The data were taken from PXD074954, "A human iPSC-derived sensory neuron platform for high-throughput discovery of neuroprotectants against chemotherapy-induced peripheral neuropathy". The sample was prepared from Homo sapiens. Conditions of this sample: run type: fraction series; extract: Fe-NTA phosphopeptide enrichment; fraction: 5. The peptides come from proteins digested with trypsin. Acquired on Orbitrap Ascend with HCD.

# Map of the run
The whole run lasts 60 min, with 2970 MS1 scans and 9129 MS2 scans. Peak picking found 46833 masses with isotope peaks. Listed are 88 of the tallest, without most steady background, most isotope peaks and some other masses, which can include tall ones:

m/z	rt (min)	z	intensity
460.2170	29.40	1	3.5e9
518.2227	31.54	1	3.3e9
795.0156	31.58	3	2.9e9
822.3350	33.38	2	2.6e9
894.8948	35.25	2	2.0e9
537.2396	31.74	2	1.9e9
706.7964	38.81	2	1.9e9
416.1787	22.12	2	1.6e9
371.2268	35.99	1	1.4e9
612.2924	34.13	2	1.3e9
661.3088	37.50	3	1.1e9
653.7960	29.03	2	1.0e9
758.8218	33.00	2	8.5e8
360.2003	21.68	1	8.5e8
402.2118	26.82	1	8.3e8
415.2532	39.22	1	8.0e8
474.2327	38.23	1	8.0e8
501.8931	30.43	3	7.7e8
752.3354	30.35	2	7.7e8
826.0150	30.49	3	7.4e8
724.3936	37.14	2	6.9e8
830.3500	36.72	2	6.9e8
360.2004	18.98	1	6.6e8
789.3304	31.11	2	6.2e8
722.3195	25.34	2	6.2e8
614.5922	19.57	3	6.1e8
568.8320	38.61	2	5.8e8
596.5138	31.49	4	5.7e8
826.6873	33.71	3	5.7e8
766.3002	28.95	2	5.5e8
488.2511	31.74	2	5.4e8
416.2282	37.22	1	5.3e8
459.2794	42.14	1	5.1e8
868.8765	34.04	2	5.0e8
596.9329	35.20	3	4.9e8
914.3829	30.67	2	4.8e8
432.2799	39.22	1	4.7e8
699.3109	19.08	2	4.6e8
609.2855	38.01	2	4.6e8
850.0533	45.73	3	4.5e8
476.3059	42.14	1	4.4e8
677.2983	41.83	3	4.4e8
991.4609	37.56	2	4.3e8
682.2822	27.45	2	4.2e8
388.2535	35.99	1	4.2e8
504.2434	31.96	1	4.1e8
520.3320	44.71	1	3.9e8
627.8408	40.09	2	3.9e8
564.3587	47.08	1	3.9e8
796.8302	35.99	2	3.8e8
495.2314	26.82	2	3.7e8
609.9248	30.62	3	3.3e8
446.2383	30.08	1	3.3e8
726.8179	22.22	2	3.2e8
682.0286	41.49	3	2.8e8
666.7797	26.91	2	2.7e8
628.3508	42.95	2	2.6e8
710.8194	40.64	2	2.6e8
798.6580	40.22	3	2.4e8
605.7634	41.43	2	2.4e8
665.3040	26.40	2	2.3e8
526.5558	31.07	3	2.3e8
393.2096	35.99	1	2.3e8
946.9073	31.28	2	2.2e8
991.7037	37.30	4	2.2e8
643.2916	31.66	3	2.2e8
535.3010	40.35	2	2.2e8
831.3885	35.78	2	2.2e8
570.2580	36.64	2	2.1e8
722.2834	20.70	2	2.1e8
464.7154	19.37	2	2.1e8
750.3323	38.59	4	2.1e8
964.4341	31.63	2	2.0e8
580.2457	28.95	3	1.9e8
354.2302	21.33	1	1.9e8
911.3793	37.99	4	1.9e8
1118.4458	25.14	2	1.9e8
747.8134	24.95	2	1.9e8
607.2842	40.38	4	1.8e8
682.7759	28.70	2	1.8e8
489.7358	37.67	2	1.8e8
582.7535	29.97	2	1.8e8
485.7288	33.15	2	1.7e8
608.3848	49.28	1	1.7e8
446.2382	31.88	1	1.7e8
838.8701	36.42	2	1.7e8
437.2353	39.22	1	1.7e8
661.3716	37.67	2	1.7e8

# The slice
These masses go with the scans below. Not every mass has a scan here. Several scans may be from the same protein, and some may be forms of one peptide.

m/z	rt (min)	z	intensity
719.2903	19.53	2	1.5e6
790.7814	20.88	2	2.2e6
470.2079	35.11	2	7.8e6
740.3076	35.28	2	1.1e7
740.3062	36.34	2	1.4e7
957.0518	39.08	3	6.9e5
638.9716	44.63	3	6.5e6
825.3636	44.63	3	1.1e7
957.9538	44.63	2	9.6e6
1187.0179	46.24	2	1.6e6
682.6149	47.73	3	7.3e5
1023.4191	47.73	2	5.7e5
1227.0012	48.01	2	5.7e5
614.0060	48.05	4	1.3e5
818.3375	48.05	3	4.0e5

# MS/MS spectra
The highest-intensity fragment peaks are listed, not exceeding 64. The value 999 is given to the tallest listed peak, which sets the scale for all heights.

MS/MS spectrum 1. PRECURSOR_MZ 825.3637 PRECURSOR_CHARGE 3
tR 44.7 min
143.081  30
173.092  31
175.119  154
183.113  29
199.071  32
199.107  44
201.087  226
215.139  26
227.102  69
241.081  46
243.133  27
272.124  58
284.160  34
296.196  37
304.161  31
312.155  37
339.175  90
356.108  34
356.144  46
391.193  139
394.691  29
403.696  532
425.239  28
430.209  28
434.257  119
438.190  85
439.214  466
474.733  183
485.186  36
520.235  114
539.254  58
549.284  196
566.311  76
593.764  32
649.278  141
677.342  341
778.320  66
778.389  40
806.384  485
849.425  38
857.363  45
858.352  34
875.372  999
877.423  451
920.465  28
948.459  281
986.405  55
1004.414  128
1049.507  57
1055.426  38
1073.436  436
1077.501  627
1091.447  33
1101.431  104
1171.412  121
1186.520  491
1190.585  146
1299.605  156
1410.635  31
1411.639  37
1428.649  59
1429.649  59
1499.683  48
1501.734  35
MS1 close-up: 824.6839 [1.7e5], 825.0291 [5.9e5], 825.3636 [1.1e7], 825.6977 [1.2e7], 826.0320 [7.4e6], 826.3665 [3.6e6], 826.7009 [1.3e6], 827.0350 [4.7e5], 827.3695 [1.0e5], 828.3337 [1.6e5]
Ion assignments: 875.372 -> y7; 1077.501 -> b7; 1186.520 -> y10-98; 806.384 -> b4; 877.423 -> b5; 1073.436 -> y9-98; 677.342 -> b3; 948.459 -> b6; 201.087 -> EA internal; 549.284 -> b2; 1299.605 -> y11-98; 175.119 -> y1; 1190.585 -> b8; 649.278 -> y5; 391.193 -> y3; 1004.414 -> y8; 1171.412 -> y9; 434.257 -> b1; 520.235 -> y4; 438.190 -> y7^2+; 227.102 -> EP internal; 778.320 -> y6; 1429.649 -> y12-98 isotope; 1428.649 -> y12-98; 272.124 -> EAA internal; 1049.507 -> a7; 986.405 -> y8-18; 1499.683 -> y13-98; 356.144 -> EPE internal; 857.363 -> y7-18; 199.107 -> EP-28 internal; 778.389 -> a4; 849.425 -> a5; 485.186 -> EPEE internal; 1501.734 -> b11-98; 858.352 -> y7-17; 593.764 -> y10-98^2+; 304.161 -> y2; 173.092 -> EA-28 internal; 143.081 -> AA internal; 920.465 -> a6; 243.133 -> EL internal; 215.139 -> EL-28 internal
Leading candidate: [TMTpro]-EDQEAAELLS[Phospho]EPEEESER, near certain, 99%

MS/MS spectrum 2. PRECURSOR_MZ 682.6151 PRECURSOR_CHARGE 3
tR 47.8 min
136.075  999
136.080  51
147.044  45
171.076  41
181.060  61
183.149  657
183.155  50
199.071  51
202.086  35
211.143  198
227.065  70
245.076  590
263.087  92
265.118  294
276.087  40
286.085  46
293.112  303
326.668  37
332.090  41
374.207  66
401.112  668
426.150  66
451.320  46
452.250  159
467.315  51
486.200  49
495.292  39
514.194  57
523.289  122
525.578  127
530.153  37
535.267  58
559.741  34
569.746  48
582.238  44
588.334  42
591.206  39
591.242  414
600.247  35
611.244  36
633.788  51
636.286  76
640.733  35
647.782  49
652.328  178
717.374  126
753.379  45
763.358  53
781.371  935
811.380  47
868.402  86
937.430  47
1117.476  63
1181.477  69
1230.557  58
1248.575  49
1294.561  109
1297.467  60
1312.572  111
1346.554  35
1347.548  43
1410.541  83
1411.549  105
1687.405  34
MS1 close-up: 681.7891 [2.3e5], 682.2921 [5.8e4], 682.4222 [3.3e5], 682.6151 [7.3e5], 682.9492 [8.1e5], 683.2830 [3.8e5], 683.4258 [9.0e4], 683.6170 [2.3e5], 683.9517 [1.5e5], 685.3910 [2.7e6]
Ion assignments: 136.075 -> imm Y; 781.371 -> b4; 183.149 -> LP-28 internal; 245.076 -> y2-18; 293.112 -> YE internal; 265.118 -> YE-28 internal; 211.143 -> LP internal; 652.328 -> b3; 452.250 -> b1; 717.374 -> b4-64; 523.289 -> b2; 1312.572 -> b9-98; 1411.549 -> b9 isotope; 263.087 -> y2; 868.402 -> b5; 1410.541 -> b9; 636.286 -> y5; 374.207 -> PIY internal; 426.150 -> y3; 1297.467 -> b8; 763.358 -> b4-18; 937.430 -> b6-98; 753.379 -> a4; 1347.548 -> b9-64 isotope; 588.334 -> b3-64; 495.292 -> a2; 1346.554 -> b9-64
Leading candidate: [TMTpro]-M[Oxidation]AEESS[Phospho]M[Oxidation]DLPIYED, very likely, 95%

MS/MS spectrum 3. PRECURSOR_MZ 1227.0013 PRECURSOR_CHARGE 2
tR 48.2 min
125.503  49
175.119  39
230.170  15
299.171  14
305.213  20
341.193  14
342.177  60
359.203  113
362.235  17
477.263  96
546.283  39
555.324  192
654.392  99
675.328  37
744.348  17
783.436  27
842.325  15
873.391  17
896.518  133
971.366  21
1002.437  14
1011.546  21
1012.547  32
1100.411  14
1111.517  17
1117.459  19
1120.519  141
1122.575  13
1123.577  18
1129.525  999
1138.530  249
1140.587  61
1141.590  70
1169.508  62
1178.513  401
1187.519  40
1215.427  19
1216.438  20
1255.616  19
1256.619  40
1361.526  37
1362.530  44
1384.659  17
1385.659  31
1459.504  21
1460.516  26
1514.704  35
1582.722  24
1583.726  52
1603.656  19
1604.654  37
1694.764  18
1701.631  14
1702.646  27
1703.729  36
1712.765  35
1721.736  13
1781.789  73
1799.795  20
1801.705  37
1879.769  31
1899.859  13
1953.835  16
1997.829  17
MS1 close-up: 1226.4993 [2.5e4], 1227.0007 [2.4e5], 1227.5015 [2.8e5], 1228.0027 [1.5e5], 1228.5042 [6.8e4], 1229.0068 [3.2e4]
Ion assignments: 555.324 -> y5; 896.518 -> y8; 359.203 -> y3; 654.392 -> y6; 477.263 -> b2; 1141.590 -> y10 isotope; 1140.587 -> y10; 342.177 -> y3-17; 175.119 -> y1; 546.283 -> b3-98; 675.328 -> b4-98; 783.436 -> y7; 1702.646 -> b12-98 isotope; 1460.516 -> b10-98 isotope; 1582.722 -> y14-98; 971.366 -> b6-98; 1011.546 -> y9; 1459.504 -> b10-98; 305.213 -> tag ion; 1216.438 -> b8-98 isotope; 1255.616 -> y11; 1215.427 -> b8-98; 1123.577 -> y10-18 isotope; 1384.659 -> y12; 362.235 -> b1; 842.325 -> b5-98; 1701.631 -> b12-98; 1100.411 -> b7-98; 341.193 -> y3-18; 1122.575 -> y10-18
Leading candidate: [TMTpro]-GDS[Phospho]ES[Phospho]EEDEDLEVPVPSR, near certain, 99%

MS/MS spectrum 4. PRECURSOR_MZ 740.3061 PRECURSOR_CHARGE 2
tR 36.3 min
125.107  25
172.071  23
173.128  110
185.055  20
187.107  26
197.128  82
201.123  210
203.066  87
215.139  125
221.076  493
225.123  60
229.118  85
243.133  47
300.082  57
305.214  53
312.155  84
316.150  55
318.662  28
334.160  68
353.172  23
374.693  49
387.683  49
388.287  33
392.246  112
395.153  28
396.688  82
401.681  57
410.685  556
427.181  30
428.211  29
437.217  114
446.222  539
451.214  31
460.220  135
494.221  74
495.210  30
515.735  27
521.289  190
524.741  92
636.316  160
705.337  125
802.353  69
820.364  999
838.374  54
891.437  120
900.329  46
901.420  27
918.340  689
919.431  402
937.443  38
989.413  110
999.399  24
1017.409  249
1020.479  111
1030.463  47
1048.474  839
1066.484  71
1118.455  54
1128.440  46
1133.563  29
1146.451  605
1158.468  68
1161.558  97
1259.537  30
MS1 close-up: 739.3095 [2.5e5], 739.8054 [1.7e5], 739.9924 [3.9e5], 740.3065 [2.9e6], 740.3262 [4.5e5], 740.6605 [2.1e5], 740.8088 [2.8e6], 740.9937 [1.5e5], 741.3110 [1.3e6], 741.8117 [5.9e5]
Ion assignments: 820.364 -> b5-98; 1048.474 -> b7-98; 918.340 -> b5; 1146.451 -> b7; 221.076 -> y2; 919.431 -> b6-98; 1017.409 -> b6; 201.123 -> LS internal; 521.289 -> b2; 636.316 -> b3; 215.139 -> EL-28 internal; 705.337 -> b4-98; 392.246 -> b1; 989.413 -> a6; 173.128 -> LS-28 internal; 1161.558 -> b8-98; 203.066 -> y2-18; 229.118 -> VE internal; 334.160 -> y3; 225.123 -> EL-18 internal; 316.150 -> y3-18; 1118.455 -> a7; 305.214 -> tag ion; 243.133 -> EL internal; 1128.440 -> b7-18; 900.329 -> b5-18; 1259.537 -> b8; 999.399 -> b6-18
Leading candidate: [TMTpro]-SEDS[Phospho]DVELSD, near certain, 99%

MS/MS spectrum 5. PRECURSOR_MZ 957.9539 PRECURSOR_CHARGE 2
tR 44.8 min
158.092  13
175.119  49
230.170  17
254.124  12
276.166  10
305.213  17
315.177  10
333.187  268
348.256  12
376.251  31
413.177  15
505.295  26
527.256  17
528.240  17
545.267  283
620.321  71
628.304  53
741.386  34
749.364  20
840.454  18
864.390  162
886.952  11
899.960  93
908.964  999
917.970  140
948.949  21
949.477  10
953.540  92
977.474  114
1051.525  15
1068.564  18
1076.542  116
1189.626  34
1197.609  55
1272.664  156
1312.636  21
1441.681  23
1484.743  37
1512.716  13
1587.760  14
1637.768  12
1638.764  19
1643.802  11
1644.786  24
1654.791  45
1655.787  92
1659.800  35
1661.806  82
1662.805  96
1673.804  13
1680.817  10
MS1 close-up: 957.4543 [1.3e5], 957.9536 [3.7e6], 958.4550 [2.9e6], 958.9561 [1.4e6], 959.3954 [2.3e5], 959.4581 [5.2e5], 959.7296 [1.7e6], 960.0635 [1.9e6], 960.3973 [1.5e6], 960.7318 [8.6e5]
Ion assignments: 908.964 -> prec-98^2+; 545.267 -> y5; 333.187 -> y3; 864.390 -> b5; 1272.664 -> b9-98; 1076.542 -> b7; 977.474 -> b6; 953.540 -> y9-98; 620.321 -> b3; 1197.609 -> y11-98; 628.304 -> y6-98; 175.119 -> y1; 1484.743 -> b11-98; 1189.626 -> b8; 741.386 -> y7-98; 376.251 -> b1; 505.295 -> b2; 1441.681 -> y13-98; 948.949 -> prec-18^2+; 1312.636 -> y12-98; 749.364 -> b4; 840.454 -> y8-98; 1068.564 -> y10-98; 527.256 -> y5-18; 305.213 -> tag ion; 528.240 -> y5-17; 1051.525 -> y9; 158.092 -> y1-17; 348.256 -> a1; 315.177 -> y3-18; 949.477 -> a6; 276.166 -> y2
Leading candidate: [TMTpro]-AEDEDIVLT[Phospho]PDGTR, near certain, 99%

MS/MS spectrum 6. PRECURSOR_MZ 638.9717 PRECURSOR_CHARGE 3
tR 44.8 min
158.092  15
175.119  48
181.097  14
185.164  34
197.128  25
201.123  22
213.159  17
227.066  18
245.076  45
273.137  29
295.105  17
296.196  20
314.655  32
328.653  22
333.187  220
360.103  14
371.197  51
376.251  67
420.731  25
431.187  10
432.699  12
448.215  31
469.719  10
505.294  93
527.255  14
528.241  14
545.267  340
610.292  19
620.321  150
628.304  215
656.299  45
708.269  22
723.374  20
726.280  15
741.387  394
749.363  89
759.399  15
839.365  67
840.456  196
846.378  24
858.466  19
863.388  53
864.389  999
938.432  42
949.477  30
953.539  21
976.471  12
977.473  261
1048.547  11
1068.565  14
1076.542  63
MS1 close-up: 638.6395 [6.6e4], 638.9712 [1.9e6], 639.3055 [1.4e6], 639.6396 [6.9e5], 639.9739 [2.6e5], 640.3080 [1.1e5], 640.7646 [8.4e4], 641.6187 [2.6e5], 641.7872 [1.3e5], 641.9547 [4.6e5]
The same neutral mass as scan 5, at another charge and at about the same time. The peaks in common include scan 5's b3, b4, b5, b6, b7, y1, y3 and y5.
Ion assignments: 864.389 -> b5; 741.387 -> y7-98; 545.267 -> y5; 977.473 -> b6; 333.187 -> y3; 628.304 -> y6-98; 840.456 -> y8-98; 620.321 -> b3; 505.294 -> b2; 749.363 -> b4; 376.251 -> b1; 839.365 -> y7; 1076.542 -> b7; 371.197 -> y7-98^2+; 175.119 -> y1; 245.076 -> ED internal; 938.432 -> y8; 185.164 -> IV-28 internal; 314.655 -> y6-98^2+; 448.215 -> y4; 949.477 -> a6; 273.137 -> y5^2+; 420.731 -> y8-98^2+; 846.378 -> b5-18; 708.269 -> y6-18; 953.539 -> y9-98; 227.066 -> ED-18 internal; 213.159 -> IV internal; 295.105 -> LT[Phospho] internal; 726.280 -> y6; 158.092 -> y1-17; 528.241 -> y5-17; 527.255 -> y5-18; 1068.565 -> y10-98; 360.103 -> DED internal; 1048.547 -> a7; 431.187 -> y4-17; 469.719 -> y8^2+
Leading candidate: [TMTpro]-AEDEDIVLT[Phospho]PDGTR, near certain, 99%

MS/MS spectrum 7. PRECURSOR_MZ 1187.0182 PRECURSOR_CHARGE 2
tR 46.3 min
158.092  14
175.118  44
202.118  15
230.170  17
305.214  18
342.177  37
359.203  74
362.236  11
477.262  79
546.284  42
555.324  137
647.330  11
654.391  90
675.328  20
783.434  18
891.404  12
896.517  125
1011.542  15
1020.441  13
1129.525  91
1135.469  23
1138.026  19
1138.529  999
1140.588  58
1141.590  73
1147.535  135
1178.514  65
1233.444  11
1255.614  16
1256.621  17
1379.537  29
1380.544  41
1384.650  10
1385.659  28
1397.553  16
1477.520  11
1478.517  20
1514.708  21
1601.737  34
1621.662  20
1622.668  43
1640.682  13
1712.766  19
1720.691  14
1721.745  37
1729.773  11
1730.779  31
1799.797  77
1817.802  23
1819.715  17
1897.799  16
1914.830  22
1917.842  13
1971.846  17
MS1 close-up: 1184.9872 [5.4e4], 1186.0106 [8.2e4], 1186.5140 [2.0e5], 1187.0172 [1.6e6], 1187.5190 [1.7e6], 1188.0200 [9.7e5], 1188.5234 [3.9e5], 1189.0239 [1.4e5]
Against scan 3, this peptide measures about 79.97 Da lighter. The peaks in common include that scan's y5, y6, y7, y8, y9, y10, y11 and y12.
Ion assignments: 555.324 -> y5; 896.517 -> y8; 654.391 -> y6; 477.262 -> b2; 359.203 -> y3; 1141.590 -> y10 isotope; 1140.588 -> y10; 175.118 -> y1; 546.284 -> b3-98; 1380.544 -> b10-98 isotope; 342.177 -> y3-17; 1379.537 -> b10-98; 1135.469 -> b8-98; 1621.662 -> b12-98; 675.328 -> b4-98; 1138.026 -> prec-98^2+; 783.434 -> y7; 305.214 -> tag ion; 1256.621 -> y11 isotope; 1255.614 -> y11; 1011.542 -> y9; 158.092 -> y1-17; 1020.441 -> b7-98; 891.404 -> b6-98; 1233.444 -> b8; 362.236 -> b1; 1477.520 -> b10; 1729.773 -> y15; 1384.650 -> y12
Leading candidate: [TMTpro]-GDS[Phospho]ESEEDEDLEVPVPSR, near certain, 98%

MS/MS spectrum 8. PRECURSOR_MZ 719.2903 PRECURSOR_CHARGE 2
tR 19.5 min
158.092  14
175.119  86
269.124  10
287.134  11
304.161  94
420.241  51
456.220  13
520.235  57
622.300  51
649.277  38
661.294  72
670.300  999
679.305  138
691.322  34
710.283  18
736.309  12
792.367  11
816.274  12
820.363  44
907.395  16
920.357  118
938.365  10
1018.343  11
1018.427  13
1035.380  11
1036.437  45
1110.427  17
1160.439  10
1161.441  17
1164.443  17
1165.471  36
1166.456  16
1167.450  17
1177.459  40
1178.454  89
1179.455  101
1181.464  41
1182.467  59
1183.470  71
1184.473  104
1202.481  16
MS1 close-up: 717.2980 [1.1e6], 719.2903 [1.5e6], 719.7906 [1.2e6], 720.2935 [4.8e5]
Ion assignments: 670.300 -> prec-98^2+; 920.357 -> y8-98; 304.161 -> y2; 175.119 -> y1; 520.235 -> y4; 420.241 -> b1; 622.300 -> b3; 1036.437 -> b7-98; 820.363 -> b5-98; 649.277 -> y5; 1165.471 -> b8-98; 691.322 -> b4-98; 710.283 -> prec-18^2+; 907.395 -> b6-98; 158.092 -> y1-17; 816.274 -> y6; 287.134 -> y2-17; 1018.343 -> y8
Leading candidate: [TMTpro]-DSDS[Phospho]ESEER, very likely, 95%

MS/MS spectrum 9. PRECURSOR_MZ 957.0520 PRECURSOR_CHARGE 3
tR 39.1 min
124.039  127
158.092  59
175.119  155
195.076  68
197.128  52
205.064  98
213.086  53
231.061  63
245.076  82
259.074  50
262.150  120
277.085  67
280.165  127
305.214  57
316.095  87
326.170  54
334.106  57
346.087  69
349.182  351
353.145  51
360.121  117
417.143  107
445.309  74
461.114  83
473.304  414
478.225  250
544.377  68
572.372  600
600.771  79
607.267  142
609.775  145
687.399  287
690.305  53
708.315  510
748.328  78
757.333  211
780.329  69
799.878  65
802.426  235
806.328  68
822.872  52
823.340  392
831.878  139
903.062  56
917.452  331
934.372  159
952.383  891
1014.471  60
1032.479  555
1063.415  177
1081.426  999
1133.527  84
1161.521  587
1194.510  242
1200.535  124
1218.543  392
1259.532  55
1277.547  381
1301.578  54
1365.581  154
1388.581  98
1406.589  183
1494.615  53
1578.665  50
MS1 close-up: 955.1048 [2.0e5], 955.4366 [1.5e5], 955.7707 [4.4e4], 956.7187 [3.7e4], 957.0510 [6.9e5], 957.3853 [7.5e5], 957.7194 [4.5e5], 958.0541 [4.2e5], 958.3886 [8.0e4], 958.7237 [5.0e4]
Ion assignments: 1081.426 -> y9; 952.383 -> y8; 572.372 -> b3; 1161.521 -> b8; 1032.479 -> b7; 708.315 -> y6; 473.304 -> b2; 823.340 -> y7; 1218.543 -> b9; 1277.547 -> y11-98; 349.182 -> y3; 917.452 -> b6; 687.399 -> b4; 478.225 -> y4; 1194.510 -> y10; 802.426 -> b5; 1406.589 -> y12-98; 1063.415 -> y9-18; 934.372 -> y8-18; 175.119 -> y1; 1365.581 -> b10; 607.267 -> y5; 1200.535 -> b9-18; 262.150 -> y2; 205.064 -> GM[Oxidation] internal; 316.095 -> EGM[Oxidation]-18 internal; 1133.527 -> a8; 461.114 -> DDDD internal; 245.076 -> DE internal; 445.309 -> a2; 346.087 -> DDD internal; 544.377 -> a3; 277.085 -> M[Oxidation]E internal; 231.061 -> DD internal; 1014.471 -> b7-18; 158.092 -> y1-17; 305.214 -> tag ion; 334.106 -> EGM[Oxidation] internal; 1301.578 -> b10-64; 1494.615 -> b11; 690.305 -> y6-18; 259.074 -> M[Oxidation]E-18 internal
Leading candidate: [TMTpro]-PAVDDDDEGM[Oxidation]ET[Phospho]LEEDTEESSR, near certain, 99%

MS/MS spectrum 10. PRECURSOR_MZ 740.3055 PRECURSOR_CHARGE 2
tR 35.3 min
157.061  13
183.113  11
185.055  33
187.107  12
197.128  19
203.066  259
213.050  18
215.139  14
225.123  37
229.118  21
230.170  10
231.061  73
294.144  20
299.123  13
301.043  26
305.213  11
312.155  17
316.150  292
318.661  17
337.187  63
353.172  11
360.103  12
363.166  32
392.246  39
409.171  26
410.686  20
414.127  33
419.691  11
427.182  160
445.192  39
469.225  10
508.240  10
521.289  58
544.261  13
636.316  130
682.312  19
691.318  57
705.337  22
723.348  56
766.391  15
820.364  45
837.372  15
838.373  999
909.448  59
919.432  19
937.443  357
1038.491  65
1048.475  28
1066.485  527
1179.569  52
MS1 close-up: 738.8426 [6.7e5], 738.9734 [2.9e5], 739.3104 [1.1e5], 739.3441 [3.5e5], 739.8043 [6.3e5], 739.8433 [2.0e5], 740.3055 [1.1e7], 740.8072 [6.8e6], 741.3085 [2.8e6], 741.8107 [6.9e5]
Same precursor as scan 4. A modification may sit on another residue here, which would move the fragments between the two sites. Recurring here: that scan's b1, b2 and b3.
Ion assignments: 838.373 -> b5; 1066.485 -> b7; 937.443 -> b6; 316.150 -> y3-98; 203.066 -> y2-98; 636.316 -> b3; 1038.491 -> a7; 909.448 -> a6; 521.289 -> b2; 691.318 -> prec-98^2+; 723.348 -> b4; 1179.569 -> b8; 820.364 -> b5-18; 392.246 -> b1; 445.192 -> y4-98; 414.127 -> y3; 1048.475 -> b7-18; 301.043 -> y2; 705.337 -> b4-18; 229.118 -> VE internal; 919.432 -> b6-18; 544.261 -> y5-98; 305.213 -> tag ion
Leading candidate: [TMTpro]-SEDSDVELS[Phospho]D, near certain, 99%

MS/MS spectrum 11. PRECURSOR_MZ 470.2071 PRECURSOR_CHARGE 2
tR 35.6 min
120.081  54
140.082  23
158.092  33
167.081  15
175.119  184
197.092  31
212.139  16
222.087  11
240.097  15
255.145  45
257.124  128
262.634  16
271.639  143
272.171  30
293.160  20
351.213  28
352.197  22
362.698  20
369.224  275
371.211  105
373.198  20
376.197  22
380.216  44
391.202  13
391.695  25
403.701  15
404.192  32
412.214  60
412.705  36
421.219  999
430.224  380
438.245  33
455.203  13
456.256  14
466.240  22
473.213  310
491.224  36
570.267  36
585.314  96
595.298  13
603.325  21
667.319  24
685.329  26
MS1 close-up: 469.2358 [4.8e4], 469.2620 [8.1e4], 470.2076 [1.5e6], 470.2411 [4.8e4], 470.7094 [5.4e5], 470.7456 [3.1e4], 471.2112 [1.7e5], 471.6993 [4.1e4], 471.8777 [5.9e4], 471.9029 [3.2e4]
Ion assignments: none
Leading candidate: unknown

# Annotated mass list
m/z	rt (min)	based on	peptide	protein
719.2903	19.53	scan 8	[TMTpro]-DSDS[Phospho]ESEER	IWS1
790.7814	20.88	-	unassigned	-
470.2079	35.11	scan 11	unassigned	-
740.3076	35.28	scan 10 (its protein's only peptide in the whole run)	[TMTpro]-SEDSDVELS[Phospho]D	ZMYM4 (rests on one peptide)
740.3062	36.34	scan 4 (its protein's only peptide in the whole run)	[TMTpro]-SEDS[Phospho]DVELSD	ZMYM4 (rests on one peptide)
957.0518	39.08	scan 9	[TMTpro]-PAVDDDDEGM[Oxidation]ET[Phospho]LEEDTEESSR	PARD3
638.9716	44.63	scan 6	[TMTpro]-AEDEDIVLT[Phospho]PDGTR	PARD3
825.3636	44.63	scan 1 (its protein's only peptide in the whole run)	[TMTpro]-EDQEAAELLS[Phospho]EPEEESER	RNF213 (rests on one peptide)
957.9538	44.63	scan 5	[TMTpro]-AEDEDIVLT[Phospho]PDGTR	PARD3
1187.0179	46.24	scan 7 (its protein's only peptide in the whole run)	[TMTpro]-GDS[Phospho]ESEEDEDLEVPVPSR	PRKAR2A (rests on one peptide)
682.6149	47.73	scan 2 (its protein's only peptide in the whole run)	[TMTpro]-M[Oxidation]AEESS[Phospho]M[Oxidation]DLPIYED	GCFC2 (rests on one peptide)
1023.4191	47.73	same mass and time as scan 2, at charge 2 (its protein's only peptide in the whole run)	[TMTpro]-M[Oxidation]AEESS[Phospho]M[Oxidation]DLPIYED	GCFC2 (rests on one peptide)
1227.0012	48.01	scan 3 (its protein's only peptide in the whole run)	[TMTpro]-GDS[Phospho]ES[Phospho]EEDEDLEVPVPSR	PRKAR2A (rests on one peptide)
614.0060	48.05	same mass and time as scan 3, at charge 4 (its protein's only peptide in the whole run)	[TMTpro]-GDS[Phospho]ES[Phospho]EEDEDLEVPVPSR	PRKAR2A (rests on one peptide)
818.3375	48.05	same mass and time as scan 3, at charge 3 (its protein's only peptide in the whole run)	[TMTpro]-GDS[Phospho]ES[Phospho]EEDEDLEVPVPSR	PRKAR2A (rests on one peptide)

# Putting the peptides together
- Scans 5, 6 and 9: 2 peptides of Partitioning defective 3 homolog (PARD3, Q8TEW0). These scans cover residues 571-584 and 936-957 of its 1356 residues.